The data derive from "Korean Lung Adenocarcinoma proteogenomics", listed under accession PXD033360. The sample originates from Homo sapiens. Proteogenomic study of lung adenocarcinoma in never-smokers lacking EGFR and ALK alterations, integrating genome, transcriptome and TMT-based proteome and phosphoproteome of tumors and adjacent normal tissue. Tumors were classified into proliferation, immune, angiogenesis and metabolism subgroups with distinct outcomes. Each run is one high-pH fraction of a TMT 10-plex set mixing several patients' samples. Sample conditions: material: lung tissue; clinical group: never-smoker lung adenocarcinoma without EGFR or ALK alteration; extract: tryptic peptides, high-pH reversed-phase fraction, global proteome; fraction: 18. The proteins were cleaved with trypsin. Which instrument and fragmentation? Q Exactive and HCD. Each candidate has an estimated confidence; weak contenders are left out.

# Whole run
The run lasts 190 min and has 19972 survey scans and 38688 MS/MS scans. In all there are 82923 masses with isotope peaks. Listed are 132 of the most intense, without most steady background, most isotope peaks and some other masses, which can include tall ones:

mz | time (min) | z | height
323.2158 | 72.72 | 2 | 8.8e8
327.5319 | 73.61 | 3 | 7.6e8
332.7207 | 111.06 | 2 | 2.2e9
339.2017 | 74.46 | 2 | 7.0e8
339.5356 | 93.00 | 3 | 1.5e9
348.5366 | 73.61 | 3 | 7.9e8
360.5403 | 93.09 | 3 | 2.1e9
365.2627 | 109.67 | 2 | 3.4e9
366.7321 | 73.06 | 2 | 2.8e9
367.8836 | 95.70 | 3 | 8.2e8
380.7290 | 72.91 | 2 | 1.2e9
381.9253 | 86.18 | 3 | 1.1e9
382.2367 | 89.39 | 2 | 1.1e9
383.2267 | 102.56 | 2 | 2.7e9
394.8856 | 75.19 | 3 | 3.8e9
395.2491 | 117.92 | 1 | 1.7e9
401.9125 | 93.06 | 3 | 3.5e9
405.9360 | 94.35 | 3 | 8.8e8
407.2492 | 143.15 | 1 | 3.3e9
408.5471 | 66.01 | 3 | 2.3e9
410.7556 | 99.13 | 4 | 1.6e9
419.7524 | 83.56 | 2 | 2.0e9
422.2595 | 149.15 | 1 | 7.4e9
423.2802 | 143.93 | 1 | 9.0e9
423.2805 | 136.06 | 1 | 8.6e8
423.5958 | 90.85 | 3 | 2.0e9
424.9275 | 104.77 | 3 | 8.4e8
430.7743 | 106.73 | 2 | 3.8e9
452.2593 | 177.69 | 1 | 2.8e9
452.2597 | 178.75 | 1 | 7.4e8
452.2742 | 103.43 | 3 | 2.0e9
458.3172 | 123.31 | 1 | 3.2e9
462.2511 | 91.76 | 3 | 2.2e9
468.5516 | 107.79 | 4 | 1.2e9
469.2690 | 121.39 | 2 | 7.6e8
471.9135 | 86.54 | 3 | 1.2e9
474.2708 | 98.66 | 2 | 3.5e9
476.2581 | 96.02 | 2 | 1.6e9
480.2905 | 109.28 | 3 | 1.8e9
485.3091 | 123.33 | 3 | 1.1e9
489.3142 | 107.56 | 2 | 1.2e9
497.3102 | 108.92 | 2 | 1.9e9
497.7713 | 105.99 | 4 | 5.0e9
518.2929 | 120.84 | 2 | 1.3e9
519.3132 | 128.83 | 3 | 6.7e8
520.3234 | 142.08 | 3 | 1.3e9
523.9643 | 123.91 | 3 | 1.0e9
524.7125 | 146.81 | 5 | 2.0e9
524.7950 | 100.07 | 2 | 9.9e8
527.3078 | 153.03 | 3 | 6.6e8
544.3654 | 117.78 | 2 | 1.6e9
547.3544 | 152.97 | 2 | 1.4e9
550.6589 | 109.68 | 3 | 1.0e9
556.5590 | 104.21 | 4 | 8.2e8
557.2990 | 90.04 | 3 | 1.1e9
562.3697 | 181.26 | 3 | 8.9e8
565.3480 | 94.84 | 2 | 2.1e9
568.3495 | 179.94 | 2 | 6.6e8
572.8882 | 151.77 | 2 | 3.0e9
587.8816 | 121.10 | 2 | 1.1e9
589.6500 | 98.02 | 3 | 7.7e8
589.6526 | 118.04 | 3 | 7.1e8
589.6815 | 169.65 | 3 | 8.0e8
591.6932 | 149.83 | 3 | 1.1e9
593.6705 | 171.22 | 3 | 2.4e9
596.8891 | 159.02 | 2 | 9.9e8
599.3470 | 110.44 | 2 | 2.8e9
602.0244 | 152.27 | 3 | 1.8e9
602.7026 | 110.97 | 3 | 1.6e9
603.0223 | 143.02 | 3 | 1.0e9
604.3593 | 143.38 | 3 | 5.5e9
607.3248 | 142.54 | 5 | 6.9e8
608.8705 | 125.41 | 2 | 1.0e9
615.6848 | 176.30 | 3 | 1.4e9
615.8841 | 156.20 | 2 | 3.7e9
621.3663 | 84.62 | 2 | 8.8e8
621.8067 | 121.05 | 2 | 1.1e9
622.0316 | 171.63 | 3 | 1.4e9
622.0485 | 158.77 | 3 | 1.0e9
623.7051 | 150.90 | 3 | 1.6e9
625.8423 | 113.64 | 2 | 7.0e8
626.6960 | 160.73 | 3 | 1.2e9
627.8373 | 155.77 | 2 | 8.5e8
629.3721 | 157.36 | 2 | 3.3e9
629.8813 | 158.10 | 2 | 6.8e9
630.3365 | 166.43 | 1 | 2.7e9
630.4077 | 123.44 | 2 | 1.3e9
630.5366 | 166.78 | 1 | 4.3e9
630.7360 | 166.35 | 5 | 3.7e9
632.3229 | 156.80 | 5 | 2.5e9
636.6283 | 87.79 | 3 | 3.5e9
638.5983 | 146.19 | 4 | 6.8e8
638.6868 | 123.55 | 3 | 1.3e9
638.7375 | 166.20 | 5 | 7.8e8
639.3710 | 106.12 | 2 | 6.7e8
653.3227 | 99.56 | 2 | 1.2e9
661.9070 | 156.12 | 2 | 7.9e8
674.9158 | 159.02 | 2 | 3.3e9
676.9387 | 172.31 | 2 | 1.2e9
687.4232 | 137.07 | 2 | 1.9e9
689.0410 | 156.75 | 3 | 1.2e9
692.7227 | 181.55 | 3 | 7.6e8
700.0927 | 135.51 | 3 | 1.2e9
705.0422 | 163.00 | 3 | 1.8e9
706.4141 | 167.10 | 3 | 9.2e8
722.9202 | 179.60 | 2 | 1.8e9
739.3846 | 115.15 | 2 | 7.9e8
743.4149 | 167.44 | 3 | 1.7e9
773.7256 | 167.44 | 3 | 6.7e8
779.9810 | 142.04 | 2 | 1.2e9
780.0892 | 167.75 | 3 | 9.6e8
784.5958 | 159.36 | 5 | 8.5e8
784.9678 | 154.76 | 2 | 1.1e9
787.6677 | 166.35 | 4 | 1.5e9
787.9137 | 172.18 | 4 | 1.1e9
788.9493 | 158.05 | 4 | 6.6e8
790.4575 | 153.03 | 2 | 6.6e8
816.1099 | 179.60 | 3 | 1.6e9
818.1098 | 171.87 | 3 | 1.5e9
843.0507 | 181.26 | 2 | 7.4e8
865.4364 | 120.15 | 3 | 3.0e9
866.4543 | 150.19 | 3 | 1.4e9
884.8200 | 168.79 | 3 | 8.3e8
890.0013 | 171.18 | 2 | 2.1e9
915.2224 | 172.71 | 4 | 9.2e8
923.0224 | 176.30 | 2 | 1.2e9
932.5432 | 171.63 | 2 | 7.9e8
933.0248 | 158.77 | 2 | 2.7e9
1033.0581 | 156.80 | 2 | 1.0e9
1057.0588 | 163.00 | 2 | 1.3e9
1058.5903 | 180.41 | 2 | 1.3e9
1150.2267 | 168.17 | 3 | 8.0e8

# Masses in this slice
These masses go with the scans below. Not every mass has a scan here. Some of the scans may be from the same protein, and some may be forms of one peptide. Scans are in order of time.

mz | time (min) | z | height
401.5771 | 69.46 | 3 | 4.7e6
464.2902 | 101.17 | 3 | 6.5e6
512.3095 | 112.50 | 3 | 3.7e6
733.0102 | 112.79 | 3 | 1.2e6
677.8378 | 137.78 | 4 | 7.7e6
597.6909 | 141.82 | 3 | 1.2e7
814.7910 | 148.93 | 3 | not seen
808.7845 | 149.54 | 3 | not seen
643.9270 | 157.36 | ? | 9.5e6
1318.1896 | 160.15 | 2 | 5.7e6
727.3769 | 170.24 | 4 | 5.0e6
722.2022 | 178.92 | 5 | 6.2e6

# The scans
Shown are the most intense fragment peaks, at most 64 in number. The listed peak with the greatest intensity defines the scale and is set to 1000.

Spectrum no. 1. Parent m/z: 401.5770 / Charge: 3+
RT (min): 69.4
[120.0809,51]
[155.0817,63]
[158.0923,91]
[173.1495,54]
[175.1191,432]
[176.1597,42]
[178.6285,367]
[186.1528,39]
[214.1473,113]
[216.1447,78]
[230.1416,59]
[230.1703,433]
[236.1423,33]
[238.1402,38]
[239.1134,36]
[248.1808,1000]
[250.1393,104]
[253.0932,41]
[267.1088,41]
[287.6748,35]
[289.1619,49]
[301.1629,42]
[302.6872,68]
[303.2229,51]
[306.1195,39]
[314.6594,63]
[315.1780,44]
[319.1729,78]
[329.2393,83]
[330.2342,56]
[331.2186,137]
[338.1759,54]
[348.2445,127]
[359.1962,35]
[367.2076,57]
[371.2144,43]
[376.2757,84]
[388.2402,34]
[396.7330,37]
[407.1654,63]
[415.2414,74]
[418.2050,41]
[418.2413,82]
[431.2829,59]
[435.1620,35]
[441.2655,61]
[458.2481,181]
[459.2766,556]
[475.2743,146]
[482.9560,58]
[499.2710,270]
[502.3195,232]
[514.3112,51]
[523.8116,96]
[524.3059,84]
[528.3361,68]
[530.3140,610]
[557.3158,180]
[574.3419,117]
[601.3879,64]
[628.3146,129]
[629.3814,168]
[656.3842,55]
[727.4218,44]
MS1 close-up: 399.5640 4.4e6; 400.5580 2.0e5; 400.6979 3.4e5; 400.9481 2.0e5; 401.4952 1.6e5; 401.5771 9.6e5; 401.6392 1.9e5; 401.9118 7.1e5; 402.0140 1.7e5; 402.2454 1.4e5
Peptide: [+229.1629]-TQAVVSGRR (prob. 99%)
Source protein: YTH domain-containing protein 1 (YTHDC1, Q96MU7)
Fragment ions: 530.3140 is b3, 459.2766 is b2, 230.1703 is tag ion, 175.1191 is y1, 502.3195 is a3, 458.2481 is y4-NH3, 557.3158 is y5-NH3, 629.3814 is b4, 475.2743 is y4, 331.2186 is b1, 574.3419 is y5, 158.0923 is y1-NH3, 601.3879 is a4, 441.2655 is b2-H2O, 431.2829 is a2, 656.3842 is y6-NH3, 303.2229 is a1, 727.4218 is y7-NH3, 371.2144 is y3-NH3, 301.1629 is internal-SGR, 238.1402 is y4++, 287.6748 is y5++, 388.2402 is y3

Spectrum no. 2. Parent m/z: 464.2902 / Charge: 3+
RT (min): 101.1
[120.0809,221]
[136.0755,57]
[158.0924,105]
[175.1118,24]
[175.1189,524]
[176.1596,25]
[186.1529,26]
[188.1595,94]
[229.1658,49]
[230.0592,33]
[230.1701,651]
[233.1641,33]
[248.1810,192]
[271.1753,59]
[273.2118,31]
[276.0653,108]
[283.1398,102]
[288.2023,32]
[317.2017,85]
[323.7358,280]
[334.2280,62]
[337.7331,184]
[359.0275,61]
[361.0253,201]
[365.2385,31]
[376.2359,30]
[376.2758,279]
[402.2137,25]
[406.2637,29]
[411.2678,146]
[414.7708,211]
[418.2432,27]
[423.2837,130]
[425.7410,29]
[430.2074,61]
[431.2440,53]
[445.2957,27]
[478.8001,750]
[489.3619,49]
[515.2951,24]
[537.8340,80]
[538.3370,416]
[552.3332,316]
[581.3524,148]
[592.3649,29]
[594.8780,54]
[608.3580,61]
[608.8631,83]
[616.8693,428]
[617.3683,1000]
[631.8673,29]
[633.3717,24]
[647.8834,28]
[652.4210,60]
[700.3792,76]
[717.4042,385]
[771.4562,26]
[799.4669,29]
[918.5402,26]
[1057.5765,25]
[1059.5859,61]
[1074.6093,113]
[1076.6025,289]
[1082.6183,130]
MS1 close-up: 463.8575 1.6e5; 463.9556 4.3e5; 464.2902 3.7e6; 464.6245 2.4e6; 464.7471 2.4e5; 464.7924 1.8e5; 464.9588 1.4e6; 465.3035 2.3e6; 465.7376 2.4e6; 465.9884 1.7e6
Peptide: [+229.1629]-SK[+229.1629]PGQFIR (prob. 99%)
Source protein: Na(+)/H(+) exchange regulatory cofactor NHE-RF1 (NHERF1, O14745)
Fragment ions: 478.8001 is b5++, 230.1701 is tag ion, 175.1189 is y1, 717.4042 is y6, 552.3332 is b6++, 120.0809 is immonium F, 414.7708 is b4++, 337.7331 is b2++, 158.0924 is y1-NH3, 283.1398 is internal-PGQ, 317.2017 is b1, 537.8340 is y7++, 700.3792 is y6-NH3, 430.2074 is internal-PGQF, 271.1753 is y2-NH3, 288.2023 is y2, 418.2432 is y3-NH3

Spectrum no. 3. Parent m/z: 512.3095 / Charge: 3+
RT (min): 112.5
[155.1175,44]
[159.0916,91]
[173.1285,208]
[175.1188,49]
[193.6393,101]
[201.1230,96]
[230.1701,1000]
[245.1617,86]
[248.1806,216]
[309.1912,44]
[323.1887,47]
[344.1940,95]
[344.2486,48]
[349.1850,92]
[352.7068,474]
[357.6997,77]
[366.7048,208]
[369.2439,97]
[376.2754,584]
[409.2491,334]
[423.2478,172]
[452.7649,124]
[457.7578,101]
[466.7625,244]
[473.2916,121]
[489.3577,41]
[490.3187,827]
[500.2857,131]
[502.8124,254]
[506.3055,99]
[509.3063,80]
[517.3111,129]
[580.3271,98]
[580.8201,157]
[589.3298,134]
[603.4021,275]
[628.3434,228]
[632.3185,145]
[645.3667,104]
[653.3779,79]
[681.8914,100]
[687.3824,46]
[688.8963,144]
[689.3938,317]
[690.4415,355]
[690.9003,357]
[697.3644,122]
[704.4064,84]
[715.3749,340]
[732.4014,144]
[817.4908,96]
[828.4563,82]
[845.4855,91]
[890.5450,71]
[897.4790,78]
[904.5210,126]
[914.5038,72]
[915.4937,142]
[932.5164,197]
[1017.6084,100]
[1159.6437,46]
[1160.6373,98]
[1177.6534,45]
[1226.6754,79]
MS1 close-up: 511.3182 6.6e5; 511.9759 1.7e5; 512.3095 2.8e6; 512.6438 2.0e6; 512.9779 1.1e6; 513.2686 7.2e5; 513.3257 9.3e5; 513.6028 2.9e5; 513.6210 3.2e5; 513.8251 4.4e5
Peptide: [+229.1629]-RMQSLSLNK[+229.1629] (prob. 99%)
Source protein: 28 kDa heat- and acid-stable phosphoprotein (PDAP1, Q13442)
Fragment ions: 230.1701 is tag ion, 490.3187 is y2, 376.2754 is y1, 715.3749 is b4-NH3, 603.4021 is y3, 466.7625 is b6++, 628.3434 is b3-NH3, 173.1285 is internal-SL-CO, 366.7048 is b4++, 932.5164 is b6, 423.2478 is b5++, 732.4014 is b4, 915.4937 is b6-NH3, 500.2857 is b2-NH3, 517.3111 is b2, 904.5210 is a6, 473.2916 is y2-NH3, 645.3667 is b3, 457.7578 is b6-H2O++, 193.6393 is b1++, 506.3055 is prec-H2O+++, 580.3271 is b8++, 201.1230 is internal-SL, 817.4908 is a5, 845.4855 is b5, 704.4064 is a4, 828.4563 is b5-NH3, 357.6997 is b4-H2O++, 914.5038 is b6-H2O, 890.5450 is y6, 323.1887 is b3++, 1159.6437 is b8

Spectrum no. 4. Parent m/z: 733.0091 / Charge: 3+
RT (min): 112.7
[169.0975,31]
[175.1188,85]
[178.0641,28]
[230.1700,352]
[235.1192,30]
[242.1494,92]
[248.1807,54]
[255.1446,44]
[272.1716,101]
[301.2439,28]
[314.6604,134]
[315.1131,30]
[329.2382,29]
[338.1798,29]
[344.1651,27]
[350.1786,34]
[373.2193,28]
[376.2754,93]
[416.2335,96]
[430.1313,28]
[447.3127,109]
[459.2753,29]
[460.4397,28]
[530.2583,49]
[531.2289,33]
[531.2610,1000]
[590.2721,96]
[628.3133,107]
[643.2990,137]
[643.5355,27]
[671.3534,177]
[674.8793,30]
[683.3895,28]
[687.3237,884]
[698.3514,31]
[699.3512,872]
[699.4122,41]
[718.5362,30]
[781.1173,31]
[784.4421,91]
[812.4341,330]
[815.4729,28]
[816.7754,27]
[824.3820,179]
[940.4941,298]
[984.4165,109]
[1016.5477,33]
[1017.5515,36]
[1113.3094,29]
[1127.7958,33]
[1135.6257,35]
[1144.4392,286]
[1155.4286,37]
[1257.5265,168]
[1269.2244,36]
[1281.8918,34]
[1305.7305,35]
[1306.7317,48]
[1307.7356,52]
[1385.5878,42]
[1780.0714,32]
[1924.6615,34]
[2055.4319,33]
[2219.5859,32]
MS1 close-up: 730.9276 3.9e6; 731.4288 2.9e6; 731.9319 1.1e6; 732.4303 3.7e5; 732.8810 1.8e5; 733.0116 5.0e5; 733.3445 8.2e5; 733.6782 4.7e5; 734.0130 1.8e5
Peptide: [+229.1629]-GEDPALQIC[+57.0215]C[+57.0215]HPGC[+57.0215]TPR (prob. 99%)
Source protein: Arylsulfatase A (ARSA, P15289)
Fragment ions: 531.2610 is b3, 687.3237 is y6, 699.3512 is b5, 230.1700 is tag ion, 812.4341 is b6, 940.4941 is b7, 1144.4392 is y9, 824.3820 is y7, 671.3534 is a5, 1257.5265 is y10, 984.4165 is y8, 628.3133 is b4, 272.1716 is y2, 590.2721 is y5, 416.2335 is b2, 242.1494 is internal-LQ, 784.4421 is a6, 175.1188 is y1, 255.1446 is y2-NH3, 1385.5878 is y11, 169.0975 is internal-PA, 315.1131 is internal-PGC[+57.0215], 235.1192 is internal-HP, 373.2193 is y3, 344.1651 is y6++

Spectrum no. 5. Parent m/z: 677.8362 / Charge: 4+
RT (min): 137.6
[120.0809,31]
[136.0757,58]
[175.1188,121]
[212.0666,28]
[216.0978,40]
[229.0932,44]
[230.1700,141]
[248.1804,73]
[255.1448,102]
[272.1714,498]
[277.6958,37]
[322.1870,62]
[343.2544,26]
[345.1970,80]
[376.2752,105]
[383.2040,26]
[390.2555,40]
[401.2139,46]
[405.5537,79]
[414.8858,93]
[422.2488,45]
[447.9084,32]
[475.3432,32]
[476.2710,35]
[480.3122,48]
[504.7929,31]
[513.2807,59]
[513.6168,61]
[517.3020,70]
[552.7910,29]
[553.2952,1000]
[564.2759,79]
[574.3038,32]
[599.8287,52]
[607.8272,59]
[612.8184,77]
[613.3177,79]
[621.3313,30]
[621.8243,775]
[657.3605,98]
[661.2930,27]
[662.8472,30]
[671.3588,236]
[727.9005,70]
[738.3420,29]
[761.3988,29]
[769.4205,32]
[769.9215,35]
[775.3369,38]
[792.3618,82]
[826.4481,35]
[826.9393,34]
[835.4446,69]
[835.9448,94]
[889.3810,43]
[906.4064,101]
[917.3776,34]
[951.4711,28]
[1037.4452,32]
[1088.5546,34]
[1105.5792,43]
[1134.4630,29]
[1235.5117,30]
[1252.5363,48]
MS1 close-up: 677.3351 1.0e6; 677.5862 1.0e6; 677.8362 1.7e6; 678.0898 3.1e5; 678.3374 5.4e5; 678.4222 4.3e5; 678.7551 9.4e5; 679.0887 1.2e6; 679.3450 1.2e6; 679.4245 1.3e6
Peptide: [+229.1629]-DQTIRFDHVITNMNNNYEPR at M+2 (prob. 99%)
Source protein: Complement C1q subcomponent subunit B (C1QB, P02746)
Fragment ions: 553.2952 is b7++, 621.8243 is b8++, 272.1714 is y2, 671.3588 is b9++, 230.1700 is tag ion, 175.1188 is y1, 255.1448 is y2-NH3, 906.4064 is y7, 835.9448 is b12++ 13C, 414.8858 is b8+++, 792.3618 is y6, 345.1970 is b1, 613.3177 is b8-H2O++ 13C, 564.2759 is y4, 612.8184 is b8-H2O++, 727.9005 is b10++, 835.4446 is b12++, 136.0757 is immonium Y, 1252.5363 is y10, 401.2139 is y3, 422.2488 is b5++, 229.0932 is internal-NN, 1105.5792 is b7, 889.3810 is y7-NH3, 216.0978 is internal-TN, 775.3369 is y6-NH3, 769.9215 is b11-H2O++ 13C, 826.9393 is b12-NH3++, 1088.5546 is b7-NH3, 574.3038 is b3, 769.4205 is b11-H2O++, 447.9084 is b9+++, 1037.4452 is y8, 120.0809 is immonium F, 662.8472 is b9-NH3++, 1235.5117 is y10-NH3, 1134.4630 is y9-NH3, 661.2930 is y5-NH3, 383.2040 is y3-H2O

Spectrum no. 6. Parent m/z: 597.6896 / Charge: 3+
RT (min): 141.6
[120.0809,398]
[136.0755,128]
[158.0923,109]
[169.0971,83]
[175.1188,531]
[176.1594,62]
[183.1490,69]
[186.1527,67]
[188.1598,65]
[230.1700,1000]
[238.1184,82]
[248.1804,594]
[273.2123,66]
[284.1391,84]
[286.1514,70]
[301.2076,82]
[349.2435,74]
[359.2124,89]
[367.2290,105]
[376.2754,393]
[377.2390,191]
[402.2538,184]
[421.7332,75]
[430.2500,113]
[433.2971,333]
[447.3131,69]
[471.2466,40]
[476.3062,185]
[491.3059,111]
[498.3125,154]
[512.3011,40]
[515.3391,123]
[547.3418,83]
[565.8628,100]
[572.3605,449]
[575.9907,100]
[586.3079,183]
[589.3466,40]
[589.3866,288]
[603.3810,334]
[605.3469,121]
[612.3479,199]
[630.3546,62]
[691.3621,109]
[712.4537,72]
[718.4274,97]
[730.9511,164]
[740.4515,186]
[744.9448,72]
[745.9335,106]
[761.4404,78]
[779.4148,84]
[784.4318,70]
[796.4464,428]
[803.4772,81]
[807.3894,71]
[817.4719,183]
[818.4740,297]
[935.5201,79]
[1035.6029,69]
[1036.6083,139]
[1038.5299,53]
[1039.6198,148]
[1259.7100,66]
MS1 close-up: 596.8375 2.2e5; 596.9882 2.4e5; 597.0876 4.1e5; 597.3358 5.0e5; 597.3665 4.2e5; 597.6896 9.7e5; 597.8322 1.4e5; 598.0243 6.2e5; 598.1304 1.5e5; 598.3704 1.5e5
Peptide: [+229.1629]-ATLGPAVRPLPWQR (prob. 99%)
Source protein: Complement factor D (CFD, P00746)
Fragment ions: 230.1700 is tag ion, 175.1188 is y1, 572.3605 is b4, 796.4464 is y6, 603.3810 is b10++, 740.4515 is b6, 402.2538 is b2, 586.3079 is y4, 498.3125 is b8++, 515.3391 is b3, 158.0923 is y1-NH3, 745.9335 is y13++, 779.4148 is y6-NH3, 301.2076 is b1, 935.5201 is y7-NH3, 712.4537 is a6, 744.9448 is b12++, 286.1514 is y2-NH3, 1259.7100 is y11-NH3, 273.2123 is a1, 630.3546 is y11-NH3++, 471.2466 is y3-H2O

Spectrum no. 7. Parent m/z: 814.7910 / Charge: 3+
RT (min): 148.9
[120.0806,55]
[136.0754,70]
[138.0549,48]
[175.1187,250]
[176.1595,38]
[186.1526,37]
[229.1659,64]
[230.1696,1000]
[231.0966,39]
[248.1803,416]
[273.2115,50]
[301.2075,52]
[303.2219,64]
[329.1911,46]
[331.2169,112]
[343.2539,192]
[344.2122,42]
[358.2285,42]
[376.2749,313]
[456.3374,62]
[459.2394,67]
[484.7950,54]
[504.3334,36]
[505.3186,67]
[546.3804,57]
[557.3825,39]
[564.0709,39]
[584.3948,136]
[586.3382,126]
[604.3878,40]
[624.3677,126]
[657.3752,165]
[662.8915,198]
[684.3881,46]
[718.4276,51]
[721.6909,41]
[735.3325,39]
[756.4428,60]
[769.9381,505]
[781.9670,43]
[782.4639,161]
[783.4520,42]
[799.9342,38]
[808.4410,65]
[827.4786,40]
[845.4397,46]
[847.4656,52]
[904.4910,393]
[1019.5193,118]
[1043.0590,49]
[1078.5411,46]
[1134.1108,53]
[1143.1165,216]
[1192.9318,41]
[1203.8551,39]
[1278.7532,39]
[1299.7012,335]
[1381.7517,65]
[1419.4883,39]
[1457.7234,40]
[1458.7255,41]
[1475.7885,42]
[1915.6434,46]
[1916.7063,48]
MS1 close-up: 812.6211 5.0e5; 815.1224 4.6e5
Peptide: [+229.1629]-AGLLAGDRLVEVN[+0.9840]GENVEK[+229.1629] (prob. 99%)
Source protein: Na(+)/H(+) exchange regulatory cofactor NHE-RF1 (NHERF1, O14745)
Fragment ions: 230.1696 is tag ion, 769.9381 is b13++, 904.4910 is y6, 376.2749 is y1, 662.8915 is b11++, 584.3948 is b4, 1019.5193 is y7, 505.3186 is y2, 808.4410 is y12++, 301.2075 is b1, 847.4656 is y5, 718.4276 is y4, 273.2115 is a1, 1043.0590 is y17++, 358.2285 is b2, 604.3878 is y3, 827.4786 is b7, 799.9342 is y12-NH3++

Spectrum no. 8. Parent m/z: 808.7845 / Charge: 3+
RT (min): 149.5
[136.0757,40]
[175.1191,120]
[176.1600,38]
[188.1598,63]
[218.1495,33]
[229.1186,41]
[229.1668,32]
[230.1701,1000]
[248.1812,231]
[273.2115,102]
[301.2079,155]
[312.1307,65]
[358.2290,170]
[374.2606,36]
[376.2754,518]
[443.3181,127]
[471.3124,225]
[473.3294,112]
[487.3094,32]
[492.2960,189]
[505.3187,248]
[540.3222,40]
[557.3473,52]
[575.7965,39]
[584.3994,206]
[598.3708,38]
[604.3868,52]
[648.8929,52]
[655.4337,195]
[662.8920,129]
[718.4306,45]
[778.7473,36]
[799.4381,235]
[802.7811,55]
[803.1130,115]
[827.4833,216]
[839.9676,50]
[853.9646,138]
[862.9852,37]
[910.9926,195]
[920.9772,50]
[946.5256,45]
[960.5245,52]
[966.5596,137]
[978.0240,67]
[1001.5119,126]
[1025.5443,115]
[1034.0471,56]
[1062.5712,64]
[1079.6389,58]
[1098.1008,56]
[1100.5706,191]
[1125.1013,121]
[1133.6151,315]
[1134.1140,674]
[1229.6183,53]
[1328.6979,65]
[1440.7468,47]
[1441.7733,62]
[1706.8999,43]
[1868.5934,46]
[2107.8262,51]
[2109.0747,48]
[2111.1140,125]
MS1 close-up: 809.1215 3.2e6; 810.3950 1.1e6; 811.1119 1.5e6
Compared with scan 7, this peptide measures about 18.02 Da lighter. The peaks in common include that scan's b2, b4, b7, b11++, y1, y2, y3 and y4. Shifted by that mass, divided by the ion's charge: that scan's y7 to 1001.5119, y12++ to 799.4381.
Peptide: [+229.1629]-AGLLAGDRLVEVN[-17.0265]GENVEK[+229.1629] (prob. 70%)
Source protein: Na(+)/H(+) exchange regulatory cofactor NHE-RF1 (NHERF1, O14745), if the peptide is right
Fragment ions: 230.1701 is tag ion, 376.2754 is y1, 505.3187 is y2, 799.4381 is y12++, 471.3124 is b3, 827.4833 is b7, 584.3994 is b4, 655.4337 is b5, 910.9926 is b16++, 1100.5706 is y8, 492.2960 is b8++, 358.2290 is b2, 301.2079 is b1, 853.9646 is b15++, 966.5596 is b8-NH3, 662.8920 is b11++, 443.3181 is a3, 1001.5119 is y7, 803.1130 is prec-NH3+++, 1025.5443 is y17-NH3++, 273.2115 is a1, 1328.6979 is y10, 1062.5712 is y18++, 1441.7733 is y11, 1079.6389 is b9-NH3, 802.7811 is prec-H2O+++, 1229.6183 is y9, 604.3868 is y3, 960.5245 is b17++, 920.9772 is y15++, 718.4306 is y4, 229.1186 is internal-VE, 540.3222 is b9-NH3++, 598.3708 is b10++, 487.3094 is y2-H2O

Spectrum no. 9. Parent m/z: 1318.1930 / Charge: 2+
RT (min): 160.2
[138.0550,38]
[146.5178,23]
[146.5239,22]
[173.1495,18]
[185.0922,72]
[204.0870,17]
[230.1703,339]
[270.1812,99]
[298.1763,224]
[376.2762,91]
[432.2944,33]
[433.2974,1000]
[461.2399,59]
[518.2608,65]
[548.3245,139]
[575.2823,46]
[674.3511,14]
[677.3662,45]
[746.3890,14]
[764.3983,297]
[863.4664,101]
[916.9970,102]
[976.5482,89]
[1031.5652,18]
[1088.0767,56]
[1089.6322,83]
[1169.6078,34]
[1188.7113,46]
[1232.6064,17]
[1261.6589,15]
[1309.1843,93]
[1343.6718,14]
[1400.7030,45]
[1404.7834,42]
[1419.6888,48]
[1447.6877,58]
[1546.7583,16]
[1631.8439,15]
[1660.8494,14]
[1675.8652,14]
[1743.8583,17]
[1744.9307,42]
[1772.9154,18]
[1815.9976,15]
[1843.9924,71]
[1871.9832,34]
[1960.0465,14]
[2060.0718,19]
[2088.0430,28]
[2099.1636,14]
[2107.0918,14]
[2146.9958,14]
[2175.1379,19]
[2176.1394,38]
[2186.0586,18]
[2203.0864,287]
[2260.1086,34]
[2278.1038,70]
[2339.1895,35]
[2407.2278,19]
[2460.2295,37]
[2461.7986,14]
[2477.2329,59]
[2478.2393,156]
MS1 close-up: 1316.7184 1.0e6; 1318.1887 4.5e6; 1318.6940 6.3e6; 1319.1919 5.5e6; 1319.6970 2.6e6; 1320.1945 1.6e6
Peptide: [+42.0106]-AAIYGGVEGGGTRSEVLLVSEDGK[+229.1629] (prob. 99%)
Source protein: N-acetyl-D-glucosamine kinase (NAGK, Q9UJ70)
Fragment ions: 433.2974 is y2, 230.1703 is tag ion, 764.3983 is y5, 2203.0864 is b22, 298.1763 is b3, 548.3245 is y3, 916.9970 is y16++, 863.4664 is y6, 270.1812 is a3, 1309.1843 is prec-H2O++, 376.2762 is y1, 976.5482 is y7, 1089.6322 is y8, 185.0922 is b2, 1843.9924 is a19, 518.2608 is b5, 461.2399 is b4, 1447.6877 is b15, 1088.0767 is y20++, 1419.6888 is a15, 1188.7113 is y9, 575.2823 is b6, 677.3662 is y4, 1744.9307 is a18, 1404.7834 is y11, 2176.1394 is y20 13C, 1871.9832 is b19, 2260.1086 is b23, 1169.6078 is y21++, 2088.0430 is b21, 2175.1379 is y20, 2060.0718 is a21, 1772.9154 is b18, 2186.0586 is b22-NH3, 1546.7583 is b16, 1261.6589 is y23++, 746.3890 is y5-H2O, 674.3511 is b7

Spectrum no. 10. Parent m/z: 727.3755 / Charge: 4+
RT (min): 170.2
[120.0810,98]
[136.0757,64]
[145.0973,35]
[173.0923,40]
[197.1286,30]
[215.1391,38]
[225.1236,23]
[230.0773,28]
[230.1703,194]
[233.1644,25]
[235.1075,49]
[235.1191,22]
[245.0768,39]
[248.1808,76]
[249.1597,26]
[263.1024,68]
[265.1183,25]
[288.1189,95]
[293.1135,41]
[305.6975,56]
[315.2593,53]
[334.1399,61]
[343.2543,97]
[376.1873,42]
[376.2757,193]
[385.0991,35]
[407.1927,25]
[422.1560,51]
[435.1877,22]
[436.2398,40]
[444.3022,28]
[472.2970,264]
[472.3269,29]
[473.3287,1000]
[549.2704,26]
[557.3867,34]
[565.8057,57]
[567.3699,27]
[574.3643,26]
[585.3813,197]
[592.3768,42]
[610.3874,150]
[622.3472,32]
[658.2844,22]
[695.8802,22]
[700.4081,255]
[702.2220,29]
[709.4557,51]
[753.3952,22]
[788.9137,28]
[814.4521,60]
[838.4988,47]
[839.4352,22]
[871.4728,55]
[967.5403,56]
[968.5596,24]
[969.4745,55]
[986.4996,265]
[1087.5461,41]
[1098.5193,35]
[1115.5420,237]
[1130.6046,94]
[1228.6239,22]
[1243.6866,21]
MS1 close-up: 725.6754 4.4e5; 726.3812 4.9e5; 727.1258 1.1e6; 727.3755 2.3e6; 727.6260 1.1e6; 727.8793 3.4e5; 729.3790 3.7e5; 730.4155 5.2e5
Peptide: [+229.1629]-IEIDNGDELTADFLYEEVHPK[+229.1629] at M+1 (prob. 99%)
Source protein: Twinfilin-1 (TWF1, Q12792)
Fragment ions: 473.3287 is y2, 986.4996 is b7, 472.2970 is b2, 700.4081 is b4, 1115.5420 is b8, 585.3813 is b3, 230.1703 is tag ion, 376.2757 is y1, 610.3874 is y3, 120.0810 is immonium F, 343.2543 is b1, 288.1189 is internal-TAD, 1130.6046 is y7, 263.1024 is internal-DF, 136.0757 is immonium Y, 334.1399 is internal-ADF, 814.4521 is b5, 565.8057 is y7++, 305.6975 is y3++, 967.5403 is y6, 969.4745 is b7-NH3, 871.4728 is b6, 315.2593 is a1, 422.1560 is internal-YEE, 709.4557 is y4, 235.1075 is internal-DF-CO, 838.4988 is y5, 376.1873 is internal-DFL, 592.3768 is y3-H2O, 1087.5461 is a8, 293.1135 is internal-YE, 173.0923 is internal-TA, 245.0768 is internal-DE, 215.1391 is internal-LT, 1098.5193 is b8-NH3, 145.0973 is internal-TA-CO, 557.3867 is a3, 622.3472 is y8++, 197.1286 is internal-LT-H2O, 444.3022 is a2, 230.0773 is internal-DN, 788.9137 is y11++, 567.3699 is b3-H2O, 265.1183 is internal-YE-CO, 1228.6239 is b9, 435.1877 is internal-TADF, 839.4352 is y12++, 235.1191 is internal-HP, 695.8802 is y9++, 753.3952 is y10++, 1243.6866 is y8

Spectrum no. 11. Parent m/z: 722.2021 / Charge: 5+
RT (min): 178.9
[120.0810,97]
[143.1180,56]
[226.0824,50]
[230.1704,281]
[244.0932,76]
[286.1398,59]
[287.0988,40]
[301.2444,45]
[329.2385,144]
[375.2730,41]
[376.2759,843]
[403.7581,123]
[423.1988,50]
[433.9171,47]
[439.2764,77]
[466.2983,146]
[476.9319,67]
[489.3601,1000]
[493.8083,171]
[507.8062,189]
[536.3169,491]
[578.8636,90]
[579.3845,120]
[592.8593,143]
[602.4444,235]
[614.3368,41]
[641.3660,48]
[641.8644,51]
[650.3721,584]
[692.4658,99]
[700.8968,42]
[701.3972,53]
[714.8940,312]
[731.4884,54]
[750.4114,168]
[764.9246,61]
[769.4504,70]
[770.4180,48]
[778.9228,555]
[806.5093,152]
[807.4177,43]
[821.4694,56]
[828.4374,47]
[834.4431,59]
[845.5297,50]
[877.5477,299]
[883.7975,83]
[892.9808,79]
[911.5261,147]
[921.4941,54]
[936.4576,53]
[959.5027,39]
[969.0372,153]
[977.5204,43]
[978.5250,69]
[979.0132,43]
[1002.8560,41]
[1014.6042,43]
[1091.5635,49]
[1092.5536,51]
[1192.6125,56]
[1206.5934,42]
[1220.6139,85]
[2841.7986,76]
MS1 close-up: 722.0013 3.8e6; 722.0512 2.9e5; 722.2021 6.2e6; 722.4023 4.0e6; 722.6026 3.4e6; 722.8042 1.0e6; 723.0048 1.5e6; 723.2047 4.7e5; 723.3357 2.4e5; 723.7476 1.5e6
Peptide: [+229.1629]-VHLLNAHGLDEAGIDGGGIFREFLNELLK[+229.1629] at M+1 (prob. 99%)
Source protein: Ubiquitin-protein ligase E3C (UBE3C, Q15386)
Fragment ions: 489.3601 is y2, 376.2759 is y1, 650.3721 is b10++, 778.9228 is b13++, 536.3169 is b8++, 714.8940 is b11++, 877.5477 is b6, 230.1704 is tag ion, 602.4444 is y3, 507.8062 is b7++, 750.4114 is b12++, 969.0372 is y15++, 806.5093 is b5, 911.5261 is y14++, 466.2983 is b2, 329.2385 is b1, 592.8593 is b9++, 403.7581 is b5++, 579.3845 is b3, 692.4658 is b4, 120.0810 is immonium F, 892.9808 is b15++, 439.2764 is b6++, 244.0932 is internal-NE, 769.4504 is y10++, 476.9319 is b11+++, 286.1398 is internal-GLD, 834.4431 is b22+++, 921.4941 is b16++, 731.4884 is y4, 641.8644 is b10-NH3++, 845.5297 is y5, 226.0824 is internal-NE-H2O, 423.1988 is internal-HGLD, 641.3660 is b10-H2O++, 433.9171 is b10+++, 301.2444 is a1, 1014.6042 is b7, 287.0988 is internal-DGGG

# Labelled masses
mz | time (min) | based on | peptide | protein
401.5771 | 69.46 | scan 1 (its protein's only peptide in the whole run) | [+229.1629]-TQAVVSGRR | YTHDC1 (rests on one peptide)
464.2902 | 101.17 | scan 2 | [+229.1629]-SK[+229.1629]PGQFIR | NHERF1
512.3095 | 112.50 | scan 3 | [+229.1629]-RMQSLSLNK[+229.1629] | PDAP1
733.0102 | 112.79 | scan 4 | [+229.1629]-GEDPALQIC[+57.0215]C[+57.0215]HPGC[+57.0215]TPR | ARSA
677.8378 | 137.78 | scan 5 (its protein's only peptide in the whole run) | [+229.1629]-DQTIRFDHVITNMNNNYEPR at M+2 | C1QB (rests on one peptide)
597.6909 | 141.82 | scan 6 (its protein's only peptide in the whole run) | [+229.1629]-ATLGPAVRPLPWQR | CFD (rests on one peptide)
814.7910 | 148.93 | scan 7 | [+229.1629]-AGLLAGDRLVEVN[+0.9840]GENVEK[+229.1629] | NHERF1
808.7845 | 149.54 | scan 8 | [+229.1629]-AGLLAGDRLVEVN[-17.0265]GENVEK[+229.1629] (uncertain) | NHERF1, if the peptide is right
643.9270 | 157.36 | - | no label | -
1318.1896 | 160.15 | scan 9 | [+42.0106]-AAIYGGVEGGGTRSEVLLVSEDGK[+229.1629] | NAGK
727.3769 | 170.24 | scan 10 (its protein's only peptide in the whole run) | [+229.1629]-IEIDNGDELTADFLYEEVHPK[+229.1629] at M+1 | TWF1 (rests on one peptide)
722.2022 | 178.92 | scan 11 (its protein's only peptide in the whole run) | [+229.1629]-VHLLNAHGLDEAGIDGGGIFREFLNELLK[+229.1629] at M+1 | UBE3C (rests on one peptide)

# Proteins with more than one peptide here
- Scans 2 and 7: 2 peptides of Na(+)/H(+) exchange regulatory cofactor NHE-RF1 (NHERF1, O14745). These scans cover residues 51-69 and 173-180 of its 358 residues. Scan 8 may belong here too.